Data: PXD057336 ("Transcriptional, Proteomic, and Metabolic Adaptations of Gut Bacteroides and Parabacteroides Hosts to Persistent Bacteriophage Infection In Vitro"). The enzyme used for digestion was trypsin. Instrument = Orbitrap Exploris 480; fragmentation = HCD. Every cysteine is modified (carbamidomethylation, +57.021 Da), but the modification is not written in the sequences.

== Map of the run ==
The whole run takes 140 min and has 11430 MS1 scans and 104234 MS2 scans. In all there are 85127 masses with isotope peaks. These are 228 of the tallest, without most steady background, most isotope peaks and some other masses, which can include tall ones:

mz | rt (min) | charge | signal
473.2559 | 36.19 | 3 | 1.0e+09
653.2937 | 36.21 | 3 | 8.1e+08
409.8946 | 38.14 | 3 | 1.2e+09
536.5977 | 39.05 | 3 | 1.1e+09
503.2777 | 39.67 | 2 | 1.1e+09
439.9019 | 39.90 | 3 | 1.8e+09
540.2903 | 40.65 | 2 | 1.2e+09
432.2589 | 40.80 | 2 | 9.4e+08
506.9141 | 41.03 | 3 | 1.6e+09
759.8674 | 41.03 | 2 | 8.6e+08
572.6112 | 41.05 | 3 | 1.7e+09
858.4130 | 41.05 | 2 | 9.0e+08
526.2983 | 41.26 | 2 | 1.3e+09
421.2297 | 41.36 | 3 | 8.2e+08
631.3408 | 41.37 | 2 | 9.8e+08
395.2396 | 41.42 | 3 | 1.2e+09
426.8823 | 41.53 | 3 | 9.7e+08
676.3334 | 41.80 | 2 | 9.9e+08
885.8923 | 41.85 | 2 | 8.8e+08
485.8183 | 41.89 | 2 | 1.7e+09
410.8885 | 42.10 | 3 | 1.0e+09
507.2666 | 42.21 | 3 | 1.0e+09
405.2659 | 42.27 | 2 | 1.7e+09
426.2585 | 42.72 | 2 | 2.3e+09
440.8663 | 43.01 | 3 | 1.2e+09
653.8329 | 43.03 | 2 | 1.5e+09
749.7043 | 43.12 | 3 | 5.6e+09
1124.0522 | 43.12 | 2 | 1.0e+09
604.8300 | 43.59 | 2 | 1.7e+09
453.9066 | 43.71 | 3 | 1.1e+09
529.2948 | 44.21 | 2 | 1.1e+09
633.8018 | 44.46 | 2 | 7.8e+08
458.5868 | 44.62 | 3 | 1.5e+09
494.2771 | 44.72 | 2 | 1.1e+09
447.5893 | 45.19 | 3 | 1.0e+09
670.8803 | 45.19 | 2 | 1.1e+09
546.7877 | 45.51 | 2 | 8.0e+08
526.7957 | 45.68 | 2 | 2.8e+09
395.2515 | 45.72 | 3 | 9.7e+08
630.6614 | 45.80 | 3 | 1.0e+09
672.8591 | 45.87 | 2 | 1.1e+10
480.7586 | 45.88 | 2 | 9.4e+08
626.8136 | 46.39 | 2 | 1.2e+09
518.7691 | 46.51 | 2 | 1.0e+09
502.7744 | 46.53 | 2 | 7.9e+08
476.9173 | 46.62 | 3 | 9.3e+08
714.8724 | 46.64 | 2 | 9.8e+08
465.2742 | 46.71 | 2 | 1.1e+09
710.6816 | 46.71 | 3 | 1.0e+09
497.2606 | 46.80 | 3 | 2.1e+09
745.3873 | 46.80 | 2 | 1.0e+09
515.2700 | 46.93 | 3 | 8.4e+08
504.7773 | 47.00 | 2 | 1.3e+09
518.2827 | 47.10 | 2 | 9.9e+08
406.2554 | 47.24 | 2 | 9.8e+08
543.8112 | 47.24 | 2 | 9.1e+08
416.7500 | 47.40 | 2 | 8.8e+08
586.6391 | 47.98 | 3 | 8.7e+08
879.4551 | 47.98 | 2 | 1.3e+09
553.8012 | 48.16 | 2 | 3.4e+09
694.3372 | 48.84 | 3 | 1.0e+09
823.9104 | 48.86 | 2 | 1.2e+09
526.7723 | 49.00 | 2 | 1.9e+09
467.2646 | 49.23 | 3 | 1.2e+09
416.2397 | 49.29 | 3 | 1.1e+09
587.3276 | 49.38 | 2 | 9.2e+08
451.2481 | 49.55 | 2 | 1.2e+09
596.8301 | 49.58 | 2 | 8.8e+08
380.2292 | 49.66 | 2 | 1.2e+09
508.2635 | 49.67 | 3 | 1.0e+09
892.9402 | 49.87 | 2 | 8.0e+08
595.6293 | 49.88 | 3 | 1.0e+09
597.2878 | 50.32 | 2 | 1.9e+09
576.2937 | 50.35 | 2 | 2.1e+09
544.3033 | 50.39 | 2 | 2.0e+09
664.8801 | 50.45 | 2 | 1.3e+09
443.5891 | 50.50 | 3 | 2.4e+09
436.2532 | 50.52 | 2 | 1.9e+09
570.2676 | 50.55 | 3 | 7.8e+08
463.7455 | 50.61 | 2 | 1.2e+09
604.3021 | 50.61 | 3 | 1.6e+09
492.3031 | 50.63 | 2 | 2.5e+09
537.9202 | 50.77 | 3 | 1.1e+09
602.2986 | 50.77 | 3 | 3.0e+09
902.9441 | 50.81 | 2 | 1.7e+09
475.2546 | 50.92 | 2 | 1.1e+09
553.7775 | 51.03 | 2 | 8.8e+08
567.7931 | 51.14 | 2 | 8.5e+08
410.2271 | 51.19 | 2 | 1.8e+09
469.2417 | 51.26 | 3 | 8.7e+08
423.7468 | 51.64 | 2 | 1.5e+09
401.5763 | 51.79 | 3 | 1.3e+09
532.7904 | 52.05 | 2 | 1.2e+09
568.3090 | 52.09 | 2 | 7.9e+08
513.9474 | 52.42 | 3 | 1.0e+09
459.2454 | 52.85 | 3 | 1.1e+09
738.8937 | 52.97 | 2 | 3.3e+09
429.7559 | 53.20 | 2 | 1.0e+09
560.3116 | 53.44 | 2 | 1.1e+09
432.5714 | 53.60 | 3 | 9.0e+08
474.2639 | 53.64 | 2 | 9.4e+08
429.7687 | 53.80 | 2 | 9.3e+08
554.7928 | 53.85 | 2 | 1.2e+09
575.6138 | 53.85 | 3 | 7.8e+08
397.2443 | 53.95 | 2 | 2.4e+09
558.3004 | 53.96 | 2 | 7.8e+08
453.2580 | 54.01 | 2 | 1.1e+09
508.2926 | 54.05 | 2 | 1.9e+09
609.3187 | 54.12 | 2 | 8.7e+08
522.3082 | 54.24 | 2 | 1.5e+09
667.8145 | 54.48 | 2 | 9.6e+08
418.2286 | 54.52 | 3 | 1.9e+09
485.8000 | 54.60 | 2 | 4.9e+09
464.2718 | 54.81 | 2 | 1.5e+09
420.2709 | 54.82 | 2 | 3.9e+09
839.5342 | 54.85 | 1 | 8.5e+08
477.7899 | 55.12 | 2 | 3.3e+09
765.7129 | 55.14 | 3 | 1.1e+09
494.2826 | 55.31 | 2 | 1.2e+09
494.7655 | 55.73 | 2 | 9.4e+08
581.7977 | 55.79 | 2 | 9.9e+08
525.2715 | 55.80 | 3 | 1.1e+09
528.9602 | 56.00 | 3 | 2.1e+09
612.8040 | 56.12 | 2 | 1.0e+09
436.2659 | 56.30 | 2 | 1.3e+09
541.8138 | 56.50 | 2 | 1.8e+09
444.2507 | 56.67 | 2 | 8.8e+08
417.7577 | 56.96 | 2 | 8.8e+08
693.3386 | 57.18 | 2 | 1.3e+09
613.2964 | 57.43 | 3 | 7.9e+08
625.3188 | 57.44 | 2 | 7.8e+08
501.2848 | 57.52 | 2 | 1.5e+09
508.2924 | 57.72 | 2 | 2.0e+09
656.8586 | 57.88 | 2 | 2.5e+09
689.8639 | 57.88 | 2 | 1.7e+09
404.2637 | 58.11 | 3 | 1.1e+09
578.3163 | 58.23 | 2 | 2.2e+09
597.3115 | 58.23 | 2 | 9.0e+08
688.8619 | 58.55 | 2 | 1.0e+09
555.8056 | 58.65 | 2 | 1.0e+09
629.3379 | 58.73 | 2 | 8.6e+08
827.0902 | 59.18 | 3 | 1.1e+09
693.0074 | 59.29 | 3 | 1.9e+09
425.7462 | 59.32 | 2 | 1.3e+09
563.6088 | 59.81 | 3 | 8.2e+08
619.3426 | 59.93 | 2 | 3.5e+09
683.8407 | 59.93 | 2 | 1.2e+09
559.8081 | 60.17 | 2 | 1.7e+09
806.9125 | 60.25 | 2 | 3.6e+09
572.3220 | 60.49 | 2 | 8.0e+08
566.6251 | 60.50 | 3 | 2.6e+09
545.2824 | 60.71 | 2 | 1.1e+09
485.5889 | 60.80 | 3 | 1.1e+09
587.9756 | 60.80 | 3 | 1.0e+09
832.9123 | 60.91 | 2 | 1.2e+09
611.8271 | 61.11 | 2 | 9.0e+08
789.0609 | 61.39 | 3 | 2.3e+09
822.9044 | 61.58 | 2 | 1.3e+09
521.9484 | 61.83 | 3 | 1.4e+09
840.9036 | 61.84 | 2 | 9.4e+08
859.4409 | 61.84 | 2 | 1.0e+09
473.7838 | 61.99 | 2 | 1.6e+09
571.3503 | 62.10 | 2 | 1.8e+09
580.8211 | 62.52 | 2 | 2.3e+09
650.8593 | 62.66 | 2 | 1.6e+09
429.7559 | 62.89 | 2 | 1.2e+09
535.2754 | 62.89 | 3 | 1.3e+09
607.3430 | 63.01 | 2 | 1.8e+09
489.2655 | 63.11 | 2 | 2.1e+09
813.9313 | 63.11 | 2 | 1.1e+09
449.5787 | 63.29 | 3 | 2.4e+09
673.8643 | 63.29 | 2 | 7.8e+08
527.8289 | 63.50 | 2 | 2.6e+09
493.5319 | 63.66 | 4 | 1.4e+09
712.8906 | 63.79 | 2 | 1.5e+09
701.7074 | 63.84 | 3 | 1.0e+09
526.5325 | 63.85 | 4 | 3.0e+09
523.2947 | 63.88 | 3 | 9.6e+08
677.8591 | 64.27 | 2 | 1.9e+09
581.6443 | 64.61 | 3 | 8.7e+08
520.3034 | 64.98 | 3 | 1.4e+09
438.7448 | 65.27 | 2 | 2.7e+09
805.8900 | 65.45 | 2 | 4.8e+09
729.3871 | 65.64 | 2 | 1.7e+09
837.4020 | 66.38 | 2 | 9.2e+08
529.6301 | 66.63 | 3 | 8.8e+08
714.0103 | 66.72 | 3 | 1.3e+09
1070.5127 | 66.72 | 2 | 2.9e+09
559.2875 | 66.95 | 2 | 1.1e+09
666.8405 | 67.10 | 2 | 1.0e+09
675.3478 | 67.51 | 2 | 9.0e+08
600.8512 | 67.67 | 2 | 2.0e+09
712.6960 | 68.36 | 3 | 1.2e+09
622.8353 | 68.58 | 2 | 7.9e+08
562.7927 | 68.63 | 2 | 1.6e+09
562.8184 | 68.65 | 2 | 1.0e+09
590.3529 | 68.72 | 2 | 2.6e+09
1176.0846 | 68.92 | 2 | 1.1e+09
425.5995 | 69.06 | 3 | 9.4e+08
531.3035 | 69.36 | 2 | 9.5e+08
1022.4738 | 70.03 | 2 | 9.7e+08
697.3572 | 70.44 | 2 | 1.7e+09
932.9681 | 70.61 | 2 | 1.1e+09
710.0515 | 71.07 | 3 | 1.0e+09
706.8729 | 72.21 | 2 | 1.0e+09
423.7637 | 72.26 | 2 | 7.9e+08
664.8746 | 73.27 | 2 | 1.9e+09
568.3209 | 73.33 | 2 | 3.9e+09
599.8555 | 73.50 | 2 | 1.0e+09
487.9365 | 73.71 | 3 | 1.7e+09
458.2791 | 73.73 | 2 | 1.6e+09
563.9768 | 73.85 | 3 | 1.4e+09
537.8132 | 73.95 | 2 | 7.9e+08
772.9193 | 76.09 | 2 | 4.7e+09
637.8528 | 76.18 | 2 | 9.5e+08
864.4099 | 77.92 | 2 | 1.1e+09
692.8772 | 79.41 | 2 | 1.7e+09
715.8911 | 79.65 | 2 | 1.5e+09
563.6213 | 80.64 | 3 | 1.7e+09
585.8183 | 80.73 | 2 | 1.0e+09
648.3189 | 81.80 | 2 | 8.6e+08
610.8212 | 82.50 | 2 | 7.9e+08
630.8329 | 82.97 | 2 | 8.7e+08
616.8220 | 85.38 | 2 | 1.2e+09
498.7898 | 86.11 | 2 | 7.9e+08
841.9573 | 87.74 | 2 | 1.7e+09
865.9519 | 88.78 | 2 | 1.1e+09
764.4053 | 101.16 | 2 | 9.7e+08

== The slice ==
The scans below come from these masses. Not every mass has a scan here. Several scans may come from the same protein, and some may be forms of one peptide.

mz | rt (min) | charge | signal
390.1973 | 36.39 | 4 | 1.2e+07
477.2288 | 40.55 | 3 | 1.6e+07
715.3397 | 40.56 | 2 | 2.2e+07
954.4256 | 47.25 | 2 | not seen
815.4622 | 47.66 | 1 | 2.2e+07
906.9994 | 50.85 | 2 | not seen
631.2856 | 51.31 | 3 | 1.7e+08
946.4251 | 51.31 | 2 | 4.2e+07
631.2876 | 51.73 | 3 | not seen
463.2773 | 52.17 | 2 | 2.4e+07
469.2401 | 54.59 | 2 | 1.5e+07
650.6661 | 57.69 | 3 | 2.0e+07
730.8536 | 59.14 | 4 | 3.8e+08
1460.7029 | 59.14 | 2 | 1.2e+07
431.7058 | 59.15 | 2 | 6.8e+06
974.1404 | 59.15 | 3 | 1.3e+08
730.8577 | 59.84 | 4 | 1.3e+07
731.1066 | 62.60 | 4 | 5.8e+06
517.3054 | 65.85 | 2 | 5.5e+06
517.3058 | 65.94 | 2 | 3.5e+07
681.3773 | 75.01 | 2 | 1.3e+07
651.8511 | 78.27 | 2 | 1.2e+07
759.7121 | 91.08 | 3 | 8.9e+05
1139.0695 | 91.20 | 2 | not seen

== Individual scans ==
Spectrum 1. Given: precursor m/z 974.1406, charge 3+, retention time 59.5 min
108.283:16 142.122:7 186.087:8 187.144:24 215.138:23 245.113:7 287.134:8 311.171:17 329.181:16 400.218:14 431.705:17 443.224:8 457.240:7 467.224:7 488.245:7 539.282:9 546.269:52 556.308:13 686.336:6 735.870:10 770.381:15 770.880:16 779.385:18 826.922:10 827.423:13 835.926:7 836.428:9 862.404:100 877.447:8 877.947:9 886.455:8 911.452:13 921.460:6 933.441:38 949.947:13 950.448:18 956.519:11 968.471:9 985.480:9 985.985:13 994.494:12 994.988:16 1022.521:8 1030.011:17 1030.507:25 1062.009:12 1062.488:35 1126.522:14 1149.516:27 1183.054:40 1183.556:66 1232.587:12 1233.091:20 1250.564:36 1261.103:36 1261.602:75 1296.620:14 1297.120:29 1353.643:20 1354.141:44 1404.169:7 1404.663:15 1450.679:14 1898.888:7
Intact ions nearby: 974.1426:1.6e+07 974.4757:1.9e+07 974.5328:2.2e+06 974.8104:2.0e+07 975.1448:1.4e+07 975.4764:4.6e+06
Peptide: ITNAGVLESHPHDVSITSEAPNYSRPE
Certainty: 0.99
Source protein: Inosine-5'-monophosphate dehydrogenase (guaB, A0A3E4KQ92, Bacteroides intestinalis)
Peak labels: int(NA) (186.087); a2 (187.144); b2 (215.138); y2 (245.113); int(TNA) (287.134); b3-H2O (311.171); b3 (329.181); b4 (400.218); y7++ (431.705); b5 (457.240); y8++ (467.224); y4 (488.245); b6-NH3 (539.282); b6 (556.308); b13++ (686.336); b14++ (735.870); b15-H2O++ (770.381); b15-H2O++ M+1 (770.880); b15++ (779.385); b16-H2O++ (826.922); b16-H2O++ M+1 (827.423); b16++ (835.926); b16++ M+1 (836.428); y7 (862.404); b17-H2O++ (877.447); b17-H2O++ M+1 (877.947); b17++ (886.455); b18-NH3++ (921.460); y8 (933.441); y17++ (949.947); y17++ M+1 (950.448); p-NH3+++ (968.471); b19-H2O++ (985.480); b19-H2O++ M+1 (985.985); b19++ (994.494); b19++ M+1 (994.988); b10 (1022.521); b20++ (1030.011); b20++ M+1 (1030.507); y9 (1062.488); y20++ (1126.522); y10 (1149.516); y21++ (1183.054); y21++ M+1 (1183.556); y22++ (1232.587); y22++ M+1 (1233.091); y11 (1250.564); y23++ (1261.103); y23++ M+1 (1261.602); y24++ (1296.620); y24++ M+1 (1297.120); y25++ (1353.643); y25++ M+1 (1354.141); y26++ (1404.169); y26++ M+1 (1404.663); y13 (1450.679); y17 (1898.888)

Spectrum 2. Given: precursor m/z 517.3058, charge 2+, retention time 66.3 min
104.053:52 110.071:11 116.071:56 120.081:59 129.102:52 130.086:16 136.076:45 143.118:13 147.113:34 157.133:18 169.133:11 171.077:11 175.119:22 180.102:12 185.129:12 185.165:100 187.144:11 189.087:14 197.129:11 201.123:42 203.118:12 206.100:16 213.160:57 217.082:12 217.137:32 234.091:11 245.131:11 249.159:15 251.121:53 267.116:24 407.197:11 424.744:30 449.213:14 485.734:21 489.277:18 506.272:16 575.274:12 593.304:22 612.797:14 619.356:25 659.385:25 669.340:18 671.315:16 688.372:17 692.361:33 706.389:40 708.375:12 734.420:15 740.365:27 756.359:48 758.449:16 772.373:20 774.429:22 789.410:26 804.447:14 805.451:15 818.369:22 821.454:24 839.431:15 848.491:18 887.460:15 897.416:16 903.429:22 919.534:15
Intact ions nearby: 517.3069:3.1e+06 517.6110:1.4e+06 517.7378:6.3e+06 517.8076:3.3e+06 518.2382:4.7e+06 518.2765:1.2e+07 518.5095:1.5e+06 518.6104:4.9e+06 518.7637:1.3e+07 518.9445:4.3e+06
Peptide: VLSPGTHILP
Certainty: 0.99
Source protein: Bacterial alpha-L-rhamnosidase (BILFYP9_04719, A0A6N2XF12, Bacteroides intestinalis)
Peak labels: immonium H (110.071); y1 (116.071); a2 (185.165); b2 (213.160); int(PGTHI) (506.272); y6-H2O (619.356); y7 (734.420); b8 (805.451); y8 (821.454)

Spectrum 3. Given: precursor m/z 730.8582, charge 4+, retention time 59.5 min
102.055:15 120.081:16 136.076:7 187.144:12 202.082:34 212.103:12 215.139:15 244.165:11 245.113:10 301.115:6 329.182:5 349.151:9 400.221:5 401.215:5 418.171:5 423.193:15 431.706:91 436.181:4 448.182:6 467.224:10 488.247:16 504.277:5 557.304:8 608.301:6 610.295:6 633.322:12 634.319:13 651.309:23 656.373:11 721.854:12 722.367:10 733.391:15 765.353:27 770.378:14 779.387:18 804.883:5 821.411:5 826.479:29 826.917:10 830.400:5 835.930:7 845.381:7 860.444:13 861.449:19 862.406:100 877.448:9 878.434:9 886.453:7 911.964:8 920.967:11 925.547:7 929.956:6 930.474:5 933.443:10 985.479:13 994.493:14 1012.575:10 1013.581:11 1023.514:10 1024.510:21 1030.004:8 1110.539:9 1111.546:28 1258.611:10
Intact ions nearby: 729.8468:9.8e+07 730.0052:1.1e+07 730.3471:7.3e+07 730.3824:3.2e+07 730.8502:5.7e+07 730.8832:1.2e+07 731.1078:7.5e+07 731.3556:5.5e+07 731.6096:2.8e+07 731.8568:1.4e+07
Same neutral mass as scan 1, at another charge and at about the same time. Shared peaks include that scan's b19++, b20++, y2, y4, y7, y7++, y8 and y8++.
Peptide: ITNAGVLESHPHDVSITSEAPNYSRPE
Certainty: 0.99
Source protein: Inosine-5'-monophosphate dehydrogenase (guaB, A0A3E4KQ92, Bacteroides intestinalis)
Peak labels: immonium E (102.055); immonium Y (136.076); a2 (187.144); int(PN) (212.103); b2 (215.139); y2 (245.113); b3 (329.182); b4 (400.221); y3 (401.215); y7-NH3++ (423.193); y7++ (431.706); y8++ (467.224); y4 (488.247); y5 (651.309); y6 (765.353); b15-H2O++ (770.378); b15++ (779.387); b16-H2O++ (826.917); b16++ (835.930); y7-NH3 (845.381); y7 (862.406); b17-H2O++ (877.448); b17++ (886.453); b18-H2O++ (920.967); y8 (933.443); b19-H2O++ (985.479); b19++ (994.493); b20++ (1030.004)
Probably mixed in: SNFSYQVEEVTR, charge 2, m/z 729.85; its peaks: b2 (202.082); b3 (349.151); b4 (436.181); y4 (504.277); y5 (633.322); y7 (860.444); y8 (1023.514); y9 (1110.539)

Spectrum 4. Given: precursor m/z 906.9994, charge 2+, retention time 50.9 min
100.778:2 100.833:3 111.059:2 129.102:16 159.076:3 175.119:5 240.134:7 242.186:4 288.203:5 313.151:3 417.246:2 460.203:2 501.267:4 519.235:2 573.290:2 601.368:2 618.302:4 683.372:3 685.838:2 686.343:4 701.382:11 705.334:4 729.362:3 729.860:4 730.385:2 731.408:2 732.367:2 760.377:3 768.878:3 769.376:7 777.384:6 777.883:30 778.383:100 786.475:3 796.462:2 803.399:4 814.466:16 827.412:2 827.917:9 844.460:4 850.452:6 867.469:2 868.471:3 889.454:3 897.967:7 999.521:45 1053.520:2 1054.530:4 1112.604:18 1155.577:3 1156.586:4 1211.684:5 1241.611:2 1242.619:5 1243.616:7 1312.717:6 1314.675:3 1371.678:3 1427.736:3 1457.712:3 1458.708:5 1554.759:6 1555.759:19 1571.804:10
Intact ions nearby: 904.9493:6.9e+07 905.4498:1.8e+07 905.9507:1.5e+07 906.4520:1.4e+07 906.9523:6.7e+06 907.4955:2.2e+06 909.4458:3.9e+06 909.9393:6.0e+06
Peptide: IKGSDTVLPVAQQTAER
Certainty: 0.90
Source protein: Phosphate-binding protein (pstS, A0A6N2W1Z2, Bacteroides intestinalis)
Peak labels: y1 (175.119); b2 (242.186); b5 (501.267); b7-H2O (683.372); b7 (701.382); y6 (732.367); y15-NH3++ (777.883); a8 (786.475); b8-H2O (796.462); y7 (803.399); b8 (814.466); y16++ (850.452); y9 (999.521); y10 (1112.604); y11 (1211.684); y12 (1312.717); y13 (1427.736); y15 (1571.804)
Probably mixed in: ASVPSGASTGEHEALELR, charge 2, m/z 905.95; its peaks: b2 (159.076); y2 (288.203); y3 (417.246); y5 (601.368); y7 (867.469); y11 (1241.611)

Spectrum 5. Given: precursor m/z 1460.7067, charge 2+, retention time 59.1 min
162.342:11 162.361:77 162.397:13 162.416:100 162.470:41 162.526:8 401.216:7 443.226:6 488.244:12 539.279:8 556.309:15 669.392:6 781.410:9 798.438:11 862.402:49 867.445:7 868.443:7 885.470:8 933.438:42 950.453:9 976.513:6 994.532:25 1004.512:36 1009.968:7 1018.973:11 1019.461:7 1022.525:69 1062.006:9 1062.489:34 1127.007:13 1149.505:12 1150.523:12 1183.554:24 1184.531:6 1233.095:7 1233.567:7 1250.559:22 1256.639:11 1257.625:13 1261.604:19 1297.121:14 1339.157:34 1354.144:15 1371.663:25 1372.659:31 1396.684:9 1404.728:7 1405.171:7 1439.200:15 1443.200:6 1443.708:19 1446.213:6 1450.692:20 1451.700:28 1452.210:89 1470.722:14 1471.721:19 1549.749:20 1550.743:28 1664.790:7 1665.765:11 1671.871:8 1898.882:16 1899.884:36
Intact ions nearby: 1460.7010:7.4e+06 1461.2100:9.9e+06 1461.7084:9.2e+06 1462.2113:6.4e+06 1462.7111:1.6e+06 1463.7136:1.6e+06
The same neutral mass as scan 1, in a different charge state and at about the same time. Recurring here: scan 1's y4, y7, y8, y9, y10, y11, y13 and y17.
Peptide: ITNAGVLESHPHDVSITSEAPNYSRPE
Certainty: 0.99
Source protein: Inosine-5'-monophosphate dehydrogenase (guaB, A0A3E4KQ92, Bacteroides intestinalis)
Peak labels: y3 (401.216); y4 (488.244); b6-NH3 (539.279); b6 (556.309); b7 (669.392); b8-NH3 (781.410); b8 (798.438); y7 (862.402); b9-H2O (867.445); b9-NH3 (868.443); b9 (885.470); y8 (933.438); a10 (994.532); b10-H2O (1004.512); y18-NH3++ (1009.968); b10 (1022.525); y19++ (1062.006); y9 (1062.489); y10 (1149.505); y11 (1250.559); b12 (1256.639); b13 (1371.663); b13 M+1 (1372.659); y13 (1450.692); p-H2O++ (1451.700); p-NH3++ (1452.210); b14 (1470.722); b14 M+1 (1471.721); y14 (1549.749); y14 M+1 (1550.743); y15 (1664.790); y17 (1898.882); y17 M+1 (1899.884)

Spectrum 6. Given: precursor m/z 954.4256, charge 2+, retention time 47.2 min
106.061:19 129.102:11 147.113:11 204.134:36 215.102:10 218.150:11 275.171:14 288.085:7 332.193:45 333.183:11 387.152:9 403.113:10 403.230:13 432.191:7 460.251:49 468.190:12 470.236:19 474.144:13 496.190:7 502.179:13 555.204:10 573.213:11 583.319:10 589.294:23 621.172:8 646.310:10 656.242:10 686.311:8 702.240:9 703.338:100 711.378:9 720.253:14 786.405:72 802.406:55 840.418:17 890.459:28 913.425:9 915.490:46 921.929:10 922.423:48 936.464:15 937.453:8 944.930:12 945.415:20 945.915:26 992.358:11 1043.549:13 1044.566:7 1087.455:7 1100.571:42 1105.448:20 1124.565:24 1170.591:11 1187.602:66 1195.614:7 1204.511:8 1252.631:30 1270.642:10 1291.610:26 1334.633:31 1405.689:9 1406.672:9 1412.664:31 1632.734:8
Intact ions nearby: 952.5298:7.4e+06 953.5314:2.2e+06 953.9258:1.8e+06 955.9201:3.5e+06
Peptide: AGM[Oxidation]GYCGAGNIEQLHDAK
Certainty: 0.99
Source protein: Inosine-5'-monophosphate dehydrogenase (guaB, A0A3E4KQ92, Bacteroides intestinalis)
Peak labels: y1-H2O (129.102); y1 (147.113); y2 (218.150); y3 (333.183); b5-CH4SO (432.191); a5 (468.190); y4 (470.236); b5 (496.190); y5 (583.319); y11-H2O++ (589.294); y6 (711.378); y7 (840.418); p-CH4SO++ (922.423); y8-NH3 (936.464); p-H2O++ (945.415); p-NH3++ (945.915); y10 (1124.565); y11 (1195.614); y12 (1252.631); y13 (1412.664); y15 (1632.734)
Probably mixed in: VDGDDAM[Oxidation]SGQLVNEGAGAGK, charge 2, m/z 953.93; its peaks: y2 (204.134); b2 (215.102); y3 (275.171); y4 (332.193); b4 (387.152); y5 (403.230); y6 (460.251); b5 (502.179); b6 (573.213); y8 (703.338); b7 (720.253); y9 (802.406); y10 (915.490); b10 (992.358); y11 (1043.549); y12 (1100.571); b11 (1105.448); y13 (1187.602); b12 (1204.511); y14 (1334.633)

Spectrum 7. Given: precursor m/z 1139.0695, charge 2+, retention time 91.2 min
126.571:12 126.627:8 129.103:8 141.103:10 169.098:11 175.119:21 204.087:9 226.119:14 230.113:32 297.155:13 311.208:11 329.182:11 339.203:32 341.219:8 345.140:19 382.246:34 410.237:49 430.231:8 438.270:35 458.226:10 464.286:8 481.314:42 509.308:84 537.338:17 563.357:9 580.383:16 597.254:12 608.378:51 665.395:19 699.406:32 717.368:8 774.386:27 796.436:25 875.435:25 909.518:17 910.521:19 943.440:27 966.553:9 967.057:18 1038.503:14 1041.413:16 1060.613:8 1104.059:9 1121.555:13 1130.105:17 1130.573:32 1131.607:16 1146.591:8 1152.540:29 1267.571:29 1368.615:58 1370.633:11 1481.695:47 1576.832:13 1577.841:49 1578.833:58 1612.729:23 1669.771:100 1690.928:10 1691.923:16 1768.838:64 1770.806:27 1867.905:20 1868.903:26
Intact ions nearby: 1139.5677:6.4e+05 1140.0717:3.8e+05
Peptide: APAGLVVGMLTDNYTGGSANNVR
Certainty: 0.99
Source protein: Bacterial alpha-L-rhamnosidase (BILFYP9_04719, A0A6N2XF12, Bacteroides intestinalis)
Peak labels: a2 (141.103); b2 (169.098); y1 (175.119); int(PAG) (226.119); b4 (297.155); int(PAGL) (339.203); int(AGLV) (341.219); a5 (382.246); b5 (410.237); int(PAGLV) (438.270); a6 (481.314); b6 (509.308); int(PAGLVV) (537.338); a7 (580.383); b7 (608.378); b8 (665.395); y7 (717.368); y8 (774.386); b9 (796.436); y9 (875.435); b10 (909.518); b10 M+1 (910.521); y10 (1038.503); p-NH3++ (1130.573); y11 (1152.540); y12 (1267.571); y13 (1368.615); y14 (1481.695); y15 (1612.729); y16 (1669.771); y17 (1768.838); y18 (1867.905); y18 M+1 (1868.903)

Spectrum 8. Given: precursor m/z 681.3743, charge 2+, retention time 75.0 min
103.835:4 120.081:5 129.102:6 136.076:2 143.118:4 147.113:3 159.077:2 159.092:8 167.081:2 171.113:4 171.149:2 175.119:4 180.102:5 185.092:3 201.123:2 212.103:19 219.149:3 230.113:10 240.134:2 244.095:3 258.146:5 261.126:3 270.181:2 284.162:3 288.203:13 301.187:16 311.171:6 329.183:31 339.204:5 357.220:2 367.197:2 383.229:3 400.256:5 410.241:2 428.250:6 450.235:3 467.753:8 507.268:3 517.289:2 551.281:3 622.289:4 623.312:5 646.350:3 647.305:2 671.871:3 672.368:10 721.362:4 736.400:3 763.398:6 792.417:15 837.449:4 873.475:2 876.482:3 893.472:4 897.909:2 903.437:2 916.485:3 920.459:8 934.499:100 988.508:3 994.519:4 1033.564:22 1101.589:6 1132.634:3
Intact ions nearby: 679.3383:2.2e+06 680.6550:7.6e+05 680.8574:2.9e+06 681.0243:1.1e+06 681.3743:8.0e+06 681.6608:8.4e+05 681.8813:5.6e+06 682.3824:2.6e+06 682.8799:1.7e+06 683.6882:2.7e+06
Peptide: ASAVVPTLYGDIR
Certainty: 0.99
Source protein: Bacterial alpha-L-rhamnosidase (BILFYP9_04719, A0A6N2XF12, Bacteroides intestinalis)
Peak labels: immonium Y (136.076); int(AV-CO) (143.118); b2 (159.077); int(AV) (171.113); y1 (175.119); b3-H2O (212.103); b3 (230.113); int(SAV-H2O) (240.134); int(SAV) (258.146); int(AVV) (270.181); y2 (288.203); a4 (301.187); b4-H2O (311.171); b4 (329.183); a5 (400.256); b5-H2O (410.241); b5 (428.250); y8++ (467.753); y9++ (517.289); y5 (623.312); int(PTLYGD) (647.305); p-H2O++ (672.368); y6 (736.400); y7 (837.449); y8-H2O (916.485); y8 (934.499); y9 (1033.564); y10 (1132.634)
Probably mixed in: LM[Oxidation]LDNLTLQER, charge 2, m/z 681.36; its peaks: b2 (261.126); y5 (646.350); y7 (873.475); y8 (988.508); y9 (1101.589)

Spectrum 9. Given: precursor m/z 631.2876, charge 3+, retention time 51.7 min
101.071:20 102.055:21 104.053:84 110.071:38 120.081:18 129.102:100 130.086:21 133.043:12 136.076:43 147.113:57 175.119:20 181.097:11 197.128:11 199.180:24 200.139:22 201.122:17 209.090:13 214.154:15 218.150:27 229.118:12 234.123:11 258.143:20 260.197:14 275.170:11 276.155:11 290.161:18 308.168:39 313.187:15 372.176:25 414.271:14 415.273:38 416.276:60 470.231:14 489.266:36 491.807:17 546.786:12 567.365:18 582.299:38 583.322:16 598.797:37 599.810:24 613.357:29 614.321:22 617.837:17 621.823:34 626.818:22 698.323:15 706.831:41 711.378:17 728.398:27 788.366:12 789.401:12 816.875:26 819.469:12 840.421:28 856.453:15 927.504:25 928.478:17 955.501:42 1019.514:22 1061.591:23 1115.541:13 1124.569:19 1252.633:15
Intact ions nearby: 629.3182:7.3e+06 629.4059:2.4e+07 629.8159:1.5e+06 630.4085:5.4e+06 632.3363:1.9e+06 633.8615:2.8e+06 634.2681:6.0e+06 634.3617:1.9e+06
Against scan 6, this peptide measures about 16.00 Da lighter. The peaks in common include that scan's y1, y2, y4, y5, y6, y7, y10 and y12.
Peptide: AGMGYCGAGNIEQLHDAK
Certainty: 0.99
Source protein: Inosine-5'-monophosphate dehydrogenase (guaB, A0A3E4KQ92, Bacteroides intestinalis)
Peak labels: a2 (101.071); immonium E (102.055); immonium M (104.053); immonium H (110.071); y1-H2O (129.102); y1-NH3 (130.086); immonium C(cam) (133.043); immonium Y (136.076); y1 (147.113); y2-H2O (200.139); y2-NH3 (201.122); y2 (218.150); y4 (470.231); y5 (583.322); y12++ (626.818); y13-NH3++ (698.323); y13++ (706.831); y6 (711.378); y14++ (788.366); y15++ (816.875); y7 (840.421); y10 (1124.569); y12 (1252.633)

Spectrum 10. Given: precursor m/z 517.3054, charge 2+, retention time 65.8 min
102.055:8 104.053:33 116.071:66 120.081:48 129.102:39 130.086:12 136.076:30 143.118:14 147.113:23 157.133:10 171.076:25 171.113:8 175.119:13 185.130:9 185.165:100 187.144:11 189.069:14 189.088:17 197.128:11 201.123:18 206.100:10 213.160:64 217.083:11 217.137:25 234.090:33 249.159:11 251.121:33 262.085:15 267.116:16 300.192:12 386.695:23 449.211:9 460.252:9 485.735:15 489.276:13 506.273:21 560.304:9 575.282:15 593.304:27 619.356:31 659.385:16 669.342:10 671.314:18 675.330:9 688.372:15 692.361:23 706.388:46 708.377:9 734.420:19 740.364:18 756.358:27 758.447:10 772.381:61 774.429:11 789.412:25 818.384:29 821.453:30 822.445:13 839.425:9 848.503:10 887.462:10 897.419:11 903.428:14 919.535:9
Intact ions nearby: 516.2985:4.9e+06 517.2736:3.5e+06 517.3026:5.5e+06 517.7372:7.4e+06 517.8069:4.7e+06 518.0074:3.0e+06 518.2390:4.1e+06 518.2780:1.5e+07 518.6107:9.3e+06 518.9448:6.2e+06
Same precursor as scan 2 and at about the same time. The peaks in common include that scan's b2, y1, y7 and y8.
Peptide: VLSPGTHILP
Certainty: 0.90
Source protein: Bacterial alpha-L-rhamnosidase (BILFYP9_04719, A0A6N2XF12, Bacteroides intestinalis)
Peak labels: y1 (116.071); a2 (185.165); b2 (213.160); b3 (300.192); int(PGTHI) (506.273); y6-H2O (619.356); y7 (734.420); y8 (821.453)

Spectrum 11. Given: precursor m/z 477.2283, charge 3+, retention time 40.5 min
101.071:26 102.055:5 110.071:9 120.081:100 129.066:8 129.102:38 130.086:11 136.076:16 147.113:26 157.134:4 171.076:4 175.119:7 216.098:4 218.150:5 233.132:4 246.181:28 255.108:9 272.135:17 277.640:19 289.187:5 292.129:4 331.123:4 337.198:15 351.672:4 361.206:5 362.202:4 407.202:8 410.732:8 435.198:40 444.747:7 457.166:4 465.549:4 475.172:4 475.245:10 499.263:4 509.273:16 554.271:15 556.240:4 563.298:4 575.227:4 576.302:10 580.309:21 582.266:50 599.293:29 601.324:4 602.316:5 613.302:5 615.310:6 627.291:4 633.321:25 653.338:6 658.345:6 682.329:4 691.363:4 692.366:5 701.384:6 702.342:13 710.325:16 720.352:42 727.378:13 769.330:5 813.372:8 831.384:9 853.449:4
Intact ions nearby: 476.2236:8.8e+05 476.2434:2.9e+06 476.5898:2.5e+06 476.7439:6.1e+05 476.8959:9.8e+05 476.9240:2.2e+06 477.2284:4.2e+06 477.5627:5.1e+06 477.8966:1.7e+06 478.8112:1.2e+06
Peptide: DRYFQSGTNDVK
Certainty: 0.99
Source protein: Inosine-5'-monophosphate dehydrogenase (guaB, A0A3E4KQ92, Bacteroides intestinalis)
Peak labels: immonium Q (101.071); immonium F (120.081); y1-H2O (129.102); y1-NH3 (130.086); immonium Y (136.076); y1 (147.113); int(QS) (216.098); y2 (246.181); b2-NH3 (255.108); b2 (272.135); int(TND) (331.123); y7-H2O++ (351.672); y3 (361.206); a3 (407.202); b3 (435.198); a4 (554.271); y5 (576.302); b4 (582.266); y6-H2O (615.310); y6 (633.321); a5 (682.329); y7-H2O (702.342); b5 (710.325); y7 (720.352); y8-NH3 (831.384)

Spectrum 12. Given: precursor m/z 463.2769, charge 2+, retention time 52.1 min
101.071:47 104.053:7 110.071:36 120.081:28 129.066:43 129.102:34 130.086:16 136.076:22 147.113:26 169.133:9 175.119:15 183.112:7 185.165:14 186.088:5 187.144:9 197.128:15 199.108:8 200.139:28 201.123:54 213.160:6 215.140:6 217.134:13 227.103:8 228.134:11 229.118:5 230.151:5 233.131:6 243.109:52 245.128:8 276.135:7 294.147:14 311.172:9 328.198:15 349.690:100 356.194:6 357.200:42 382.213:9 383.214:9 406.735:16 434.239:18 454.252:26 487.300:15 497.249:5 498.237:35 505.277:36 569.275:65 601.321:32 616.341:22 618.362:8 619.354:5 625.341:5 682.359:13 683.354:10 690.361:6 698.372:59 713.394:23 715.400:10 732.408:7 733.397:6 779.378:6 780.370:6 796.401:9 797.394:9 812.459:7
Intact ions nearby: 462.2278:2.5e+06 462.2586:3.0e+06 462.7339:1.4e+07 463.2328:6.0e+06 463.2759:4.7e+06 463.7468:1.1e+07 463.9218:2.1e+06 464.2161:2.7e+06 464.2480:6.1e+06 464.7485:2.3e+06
Peptide: LVPEGIAAR
Certainty: 0.90
Source protein: Inosine-5'-monophosphate dehydrogenase (guaB, A0A3E4KQ92, Bacteroides intestinalis)
Peak labels: y1 (175.119); a2 (185.165); b2 (213.160); y7++ (357.200); y8++ (406.735); y5 (487.300); y6 (616.341); y7 (713.394); y8 (812.459)
Probably mixed in: GANIAGFM[Oxidation]K, charge 2, m/z 462.73; its peaks: b2 (129.066); y1 (147.113); b3 (243.109); y2 (294.147); b4 (356.194); y4 (498.237); y5 (569.275); y6 (682.359); y7 (796.401)

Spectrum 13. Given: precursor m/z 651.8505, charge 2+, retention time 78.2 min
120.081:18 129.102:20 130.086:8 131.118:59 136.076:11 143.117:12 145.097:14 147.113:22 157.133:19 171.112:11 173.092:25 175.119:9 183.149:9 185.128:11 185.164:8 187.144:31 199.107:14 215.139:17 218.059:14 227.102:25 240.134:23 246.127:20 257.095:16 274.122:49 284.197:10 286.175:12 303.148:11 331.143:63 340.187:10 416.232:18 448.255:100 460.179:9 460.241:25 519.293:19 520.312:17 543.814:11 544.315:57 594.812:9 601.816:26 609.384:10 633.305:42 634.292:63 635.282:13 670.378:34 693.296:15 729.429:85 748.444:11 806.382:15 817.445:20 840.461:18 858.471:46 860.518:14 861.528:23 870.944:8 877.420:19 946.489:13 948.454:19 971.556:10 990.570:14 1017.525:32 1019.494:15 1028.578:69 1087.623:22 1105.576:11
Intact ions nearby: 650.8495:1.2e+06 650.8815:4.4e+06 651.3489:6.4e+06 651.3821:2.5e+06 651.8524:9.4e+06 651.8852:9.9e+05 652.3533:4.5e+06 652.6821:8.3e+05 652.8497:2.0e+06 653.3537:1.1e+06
Peptide: LCGIEPLAPGFK as its M+1 isotope
Certainty: 0.99
Source protein: Bacterial alpha-L-rhamnosidase (BILFYP9_04719, A0A6N2XF12, Bacteroides intestinalis)
Peak labels: immonium F (120.081); y1-H2O (129.102); y1-NH3 (130.086); y1 (147.113); a2 (246.127); b2 (274.122); a3 (303.148); b3 (331.143); int(IEP) (340.187); y4 (448.255); y5 (519.293); y11++ (594.812); y7 (729.429); y8-H2O (840.461); y8 (858.471); y9 (971.556); y10 (1028.578)

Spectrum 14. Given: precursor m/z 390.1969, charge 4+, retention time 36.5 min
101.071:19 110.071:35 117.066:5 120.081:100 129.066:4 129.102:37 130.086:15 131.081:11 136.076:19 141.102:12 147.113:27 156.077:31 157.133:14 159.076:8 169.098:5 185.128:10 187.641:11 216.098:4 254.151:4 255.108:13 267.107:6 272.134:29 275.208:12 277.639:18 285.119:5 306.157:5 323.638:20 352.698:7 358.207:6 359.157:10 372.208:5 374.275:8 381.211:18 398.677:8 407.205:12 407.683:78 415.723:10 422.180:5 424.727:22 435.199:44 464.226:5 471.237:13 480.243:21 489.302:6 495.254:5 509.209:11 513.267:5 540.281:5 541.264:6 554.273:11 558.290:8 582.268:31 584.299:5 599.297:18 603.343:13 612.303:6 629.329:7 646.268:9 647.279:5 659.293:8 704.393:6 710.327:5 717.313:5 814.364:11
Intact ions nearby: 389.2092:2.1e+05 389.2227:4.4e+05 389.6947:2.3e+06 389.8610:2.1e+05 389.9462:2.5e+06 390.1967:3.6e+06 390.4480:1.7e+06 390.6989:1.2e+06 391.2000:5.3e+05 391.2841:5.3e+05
Relative to scan 11, the neutral mass is about 128.10 Da heavier. Recurring here: scan 11's b2, b3, b4, b5 and y1. Shifted by that mass: that scan's y2 to 374.275 (y3 here), y3 to 489.302 (y4 here), y5 to 704.393 (y6 here).
Peptide: DRYFQSGTNDVKK
Certainty: 0.99
Source protein: Inosine-5'-monophosphate dehydrogenase (guaB, A0A3E4KQ92, Bacteroides intestinalis)
Peak labels: immonium Q (101.071); immonium F (120.081); y1-H2O (129.102); y1-NH3 (130.086); int(GT-CO) (131.081); immonium Y (136.076); y1 (147.113); int(GT) (159.076); y3++ (187.641); int(QS) (216.098); b2-NH3 (255.108); b2 (272.134); y2 (275.208); y6++ (352.698); y7-H2O++ (372.208); y3 (374.275); y7++ (381.211); a3 (407.205); y8-H2O++ (415.723); y8++ (424.727); b3 (435.199); y9-NH3++ (480.243); y4 (489.302); a4 (554.273); b4 (582.268); y5 (603.343); y6 (704.393); b5 (710.327)
Probably mixed in: LASATNAIPAHSHEH, charge 4, m/z 389.70; its peaks: y1 (156.077); b2 (185.128); y2 (285.119); y3 (422.180); y4 (509.209); b6 (558.290); b7 (629.329); y5 (646.268); y7 (814.364)

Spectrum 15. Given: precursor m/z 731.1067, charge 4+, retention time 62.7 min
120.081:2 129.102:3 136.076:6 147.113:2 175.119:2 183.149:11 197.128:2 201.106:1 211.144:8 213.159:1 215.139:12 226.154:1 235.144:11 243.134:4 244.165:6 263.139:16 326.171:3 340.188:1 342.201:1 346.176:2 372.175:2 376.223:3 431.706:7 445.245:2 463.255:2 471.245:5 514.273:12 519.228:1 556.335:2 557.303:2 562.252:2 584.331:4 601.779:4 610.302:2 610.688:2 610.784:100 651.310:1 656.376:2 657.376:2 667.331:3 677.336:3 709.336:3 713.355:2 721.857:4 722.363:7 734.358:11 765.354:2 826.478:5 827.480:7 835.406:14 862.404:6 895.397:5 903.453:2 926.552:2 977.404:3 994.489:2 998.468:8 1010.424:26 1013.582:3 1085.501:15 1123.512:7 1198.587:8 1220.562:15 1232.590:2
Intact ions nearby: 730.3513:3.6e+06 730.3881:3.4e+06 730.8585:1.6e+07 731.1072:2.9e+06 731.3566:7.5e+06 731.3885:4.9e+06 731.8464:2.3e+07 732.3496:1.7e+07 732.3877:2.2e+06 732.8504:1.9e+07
Peptide: ITNAGVLESHPHDVSITSEAPNYSRPE as its M+1 isotope
Certainty: 0.55
Source protein: Inosine-5'-monophosphate dehydrogenase (guaB, A0A3E4KQ92, Bacteroides intestinalis), if the peptide is right
Peak labels: immonium Y (136.076); b2-H2O (197.128); b2 (215.139); y7++ (431.706); y5 (651.310); b13-H2O++ (677.336); y6 (765.354); y7 (862.404); b19++ (994.489); y22++ (1232.590)

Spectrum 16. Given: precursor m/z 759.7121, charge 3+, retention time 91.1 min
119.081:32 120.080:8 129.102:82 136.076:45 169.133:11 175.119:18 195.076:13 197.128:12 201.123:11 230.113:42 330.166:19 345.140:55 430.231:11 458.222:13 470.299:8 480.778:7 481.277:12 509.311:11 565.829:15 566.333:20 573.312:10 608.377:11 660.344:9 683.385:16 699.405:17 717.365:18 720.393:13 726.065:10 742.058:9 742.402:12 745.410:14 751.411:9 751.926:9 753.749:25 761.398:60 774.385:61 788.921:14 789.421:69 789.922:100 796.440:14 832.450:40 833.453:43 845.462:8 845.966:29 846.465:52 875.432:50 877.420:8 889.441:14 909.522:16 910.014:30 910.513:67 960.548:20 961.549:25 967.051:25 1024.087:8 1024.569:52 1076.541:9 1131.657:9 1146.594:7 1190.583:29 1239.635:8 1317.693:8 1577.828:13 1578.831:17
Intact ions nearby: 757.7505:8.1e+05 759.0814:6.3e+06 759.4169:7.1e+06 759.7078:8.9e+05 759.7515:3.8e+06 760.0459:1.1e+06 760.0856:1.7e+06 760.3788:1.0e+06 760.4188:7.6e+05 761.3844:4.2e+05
Same neutral mass as scan 7, at another charge and at about the same time. The peaks in common include scan 7's b6, b7, b9, b10, y1, y7, y8 and y9.
Peptide: APAGLVVGMLTDNYTGGSANNVR
Certainty: 0.99
Source protein: Bacterial alpha-L-rhamnosidase (BILFYP9_04719, A0A6N2XF12, Bacteroides intestinalis)
Peak labels: immonium Y (136.076); y1 (175.119); b6 (509.311); y5 (573.312); b7 (608.377); y6 (660.344); y7 (717.365); y8 (774.385); b9 (796.440); y9 (875.432); b10 (909.522); b13 (1239.635)
Probably mixed in: TQDIKLPSFDGLKSENIITR, charge 3, m/z 759.08; its peaks: b2 (230.113); b3 (345.140); b4 (458.222); b6 (699.405); y7 (832.450); y8 (960.548)

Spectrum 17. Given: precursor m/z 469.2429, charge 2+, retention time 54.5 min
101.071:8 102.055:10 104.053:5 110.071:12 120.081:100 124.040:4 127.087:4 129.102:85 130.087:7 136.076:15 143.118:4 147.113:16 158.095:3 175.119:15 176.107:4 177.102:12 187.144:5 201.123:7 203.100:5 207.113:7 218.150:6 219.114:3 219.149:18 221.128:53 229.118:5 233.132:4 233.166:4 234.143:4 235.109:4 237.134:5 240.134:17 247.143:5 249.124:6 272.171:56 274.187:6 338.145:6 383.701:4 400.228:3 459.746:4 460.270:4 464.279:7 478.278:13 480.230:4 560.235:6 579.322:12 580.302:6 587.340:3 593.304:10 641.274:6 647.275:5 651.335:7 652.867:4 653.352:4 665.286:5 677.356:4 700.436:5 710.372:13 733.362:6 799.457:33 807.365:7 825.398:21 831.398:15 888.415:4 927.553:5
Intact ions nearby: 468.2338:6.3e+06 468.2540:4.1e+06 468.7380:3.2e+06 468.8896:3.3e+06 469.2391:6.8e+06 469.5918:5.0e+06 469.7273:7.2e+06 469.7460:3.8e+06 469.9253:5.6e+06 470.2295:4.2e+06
Peptide: none found

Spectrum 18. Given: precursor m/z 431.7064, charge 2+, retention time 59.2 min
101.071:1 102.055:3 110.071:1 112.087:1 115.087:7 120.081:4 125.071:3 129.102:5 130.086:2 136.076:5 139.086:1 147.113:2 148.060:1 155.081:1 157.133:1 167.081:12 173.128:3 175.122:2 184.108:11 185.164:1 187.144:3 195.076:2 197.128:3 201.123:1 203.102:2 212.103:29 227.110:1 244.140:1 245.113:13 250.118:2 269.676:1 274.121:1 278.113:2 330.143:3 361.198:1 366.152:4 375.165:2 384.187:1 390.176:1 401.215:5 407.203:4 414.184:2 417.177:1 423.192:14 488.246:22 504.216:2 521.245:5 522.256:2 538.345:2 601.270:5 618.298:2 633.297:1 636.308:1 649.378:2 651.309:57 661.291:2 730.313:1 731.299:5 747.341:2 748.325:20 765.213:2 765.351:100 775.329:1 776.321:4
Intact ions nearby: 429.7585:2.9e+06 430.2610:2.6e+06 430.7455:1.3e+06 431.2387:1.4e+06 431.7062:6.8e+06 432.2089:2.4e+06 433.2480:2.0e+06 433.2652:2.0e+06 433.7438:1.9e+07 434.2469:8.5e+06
Relative to scan 3, this peptide measures about 2058.01 Da lighter. Recurring here: scan 3's y2, y3, y4, y5 and y6.
Peptide: PNYSRPE
Certainty: 0.99
Source protein: Inosine-5'-monophosphate dehydrogenase (guaB, A0A3E4KQ92, Bacteroides intestinalis)
Peak labels: immonium E (102.055); immonium R-NH3 (112.087); immonium Y (136.076); y1 (148.060); a2 (184.108); b2-NH3 (195.076); b2 (212.103); int(SR) (244.140); y2 (245.113); int(NY-CO) (250.118); int(NY) (278.113); b3 (375.165); y3-NH3 (384.187); y3 (401.215); int(YSR) (407.203); p-NH3++ (423.192); y4 (488.246); int(NYSR) (521.245); b5-NH3 (601.270); b5 (618.298); y5-H2O (633.297); y5 (651.309); y6-H2O (747.341); y6-NH3 (748.325); y6 (765.351)

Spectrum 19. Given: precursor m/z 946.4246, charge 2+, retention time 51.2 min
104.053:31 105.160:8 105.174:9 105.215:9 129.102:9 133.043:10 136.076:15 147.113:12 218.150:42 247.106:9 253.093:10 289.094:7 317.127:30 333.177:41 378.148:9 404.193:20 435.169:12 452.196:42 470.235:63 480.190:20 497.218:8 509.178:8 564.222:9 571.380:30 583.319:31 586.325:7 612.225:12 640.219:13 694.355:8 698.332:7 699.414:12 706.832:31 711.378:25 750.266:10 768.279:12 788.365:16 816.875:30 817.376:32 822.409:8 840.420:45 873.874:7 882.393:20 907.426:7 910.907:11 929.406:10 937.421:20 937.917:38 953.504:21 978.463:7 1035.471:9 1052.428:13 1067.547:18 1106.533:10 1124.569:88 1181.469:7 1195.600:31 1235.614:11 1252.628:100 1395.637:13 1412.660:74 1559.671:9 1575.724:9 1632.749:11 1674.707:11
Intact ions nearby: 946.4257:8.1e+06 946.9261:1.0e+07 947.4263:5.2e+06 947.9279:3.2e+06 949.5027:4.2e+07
Same neutral mass as scan 9, at another charge and at about the same time. Shared peaks include that scan's y5, y6, y7, y10, y12, y13++, y14++ and y15++.
Peptide: AGMGYCGAGNIEQLHDAK
Certainty: 0.99
Source protein: Inosine-5'-monophosphate dehydrogenase (guaB, A0A3E4KQ92, Bacteroides intestinalis)
Peak labels: immonium M (104.053); y1-H2O (129.102); immonium C(cam) (133.043); immonium Y (136.076); y1 (147.113); y2 (218.150); int(HD) (253.093); int(CGA) (289.094); b4 (317.127); y3 (333.177); a5 (452.196); y4 (470.235); b5 (480.190); y5 (583.319); a6 (612.225); b6 (640.219); y6-NH3 (694.355); y13++ (706.832); y6 (711.378); b8-H2O (750.266); b8 (768.279); y14++ (788.365); y15++ (816.875); y15++ M+1 (817.376); y7-H2O (822.409); y7 (840.420); y16-NH3++ (873.874); y16++ (882.393); y17++ (910.907); p-H2O++ (937.421); p-NH3++ (937.917); y8 (953.504); b11 (1052.428); y9 (1067.547); y10 (1124.569); b12 (1181.469); y11 (1195.600); y12 (1252.628); y13-NH3 (1395.637); y13 (1412.660); b15 (1559.671); y14 (1575.724); y15 (1632.749); b16 (1674.707)

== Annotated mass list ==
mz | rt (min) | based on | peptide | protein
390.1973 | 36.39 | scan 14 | DRYFQSGTNDVKK | guaB
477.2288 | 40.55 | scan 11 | DRYFQSGTNDVK | guaB
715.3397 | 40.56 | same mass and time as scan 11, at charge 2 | DRYFQSGTNDVK | guaB
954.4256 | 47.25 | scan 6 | AGM[Oxidation]GYCGAGNIEQLHDAK | guaB
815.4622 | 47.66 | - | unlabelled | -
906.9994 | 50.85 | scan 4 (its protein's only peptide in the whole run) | IKGSDTVLPVAQQTAER | pstS (rests on one peptide)
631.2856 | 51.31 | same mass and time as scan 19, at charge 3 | AGMGYCGAGNIEQLHDAK | guaB
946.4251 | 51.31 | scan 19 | AGMGYCGAGNIEQLHDAK | guaB
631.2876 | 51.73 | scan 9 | AGMGYCGAGNIEQLHDAK | guaB
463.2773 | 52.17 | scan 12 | LVPEGIAAR | guaB
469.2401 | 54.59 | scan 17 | unlabelled | -
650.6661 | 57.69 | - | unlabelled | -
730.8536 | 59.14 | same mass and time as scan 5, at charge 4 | ITNAGVLESHPHDVSITSEAPNYSRPE | guaB
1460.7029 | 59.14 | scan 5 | ITNAGVLESHPHDVSITSEAPNYSRPE | guaB
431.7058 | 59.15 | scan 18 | PNYSRPE | guaB
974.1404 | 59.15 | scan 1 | ITNAGVLESHPHDVSITSEAPNYSRPE | guaB
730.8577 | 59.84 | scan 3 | ITNAGVLESHPHDVSITSEAPNYSRPE | guaB
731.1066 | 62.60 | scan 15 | ITNAGVLESHPHDVSITSEAPNYSRPE as its M+1 isotope (uncertain) | guaB, if the peptide is right
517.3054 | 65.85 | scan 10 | VLSPGTHILP | Bacterial alpha-L-rhamnosidase (A0A6N2XF12)
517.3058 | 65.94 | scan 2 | VLSPGTHILP | Bacterial alpha-L-rhamnosidase (A0A6N2XF12)
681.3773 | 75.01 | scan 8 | ASAVVPTLYGDIR | Bacterial alpha-L-rhamnosidase (A0A6N2XF12)
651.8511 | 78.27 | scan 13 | LCGIEPLAPGFK as its M+1 isotope | Bacterial alpha-L-rhamnosidase (A0A6N2XF12)
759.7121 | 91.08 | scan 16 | APAGLVVGMLTDNYTGGSANNVR | Bacterial alpha-L-rhamnosidase (A0A6N2XF12)
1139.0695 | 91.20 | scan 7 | APAGLVVGMLTDNYTGGSANNVR | Bacterial alpha-L-rhamnosidase (A0A6N2XF12)

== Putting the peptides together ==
- Scans 1, 3, 5, 6, 9, 11, 12, 14, 18 and 19: 6 peptides of Inosine-5'-monophosphate dehydrogenase (guaB, A0A3E4KQ92, Bacteroides intestinalis). These scans cover residues 403-424, 444-461 and 465-491 of its 491 residues. Scan 15 may belong here too.
- Scans 2, 7, 8, 10, 13 and 16: 4 peptides of Bacterial alpha-L-rhamnosidase (BILFYP9_04719, A0A6N2XF12, Bacteroides intestinalis). These scans cover residues 260-282, 655-666, 680-692 and 725-734 of its 734 residues.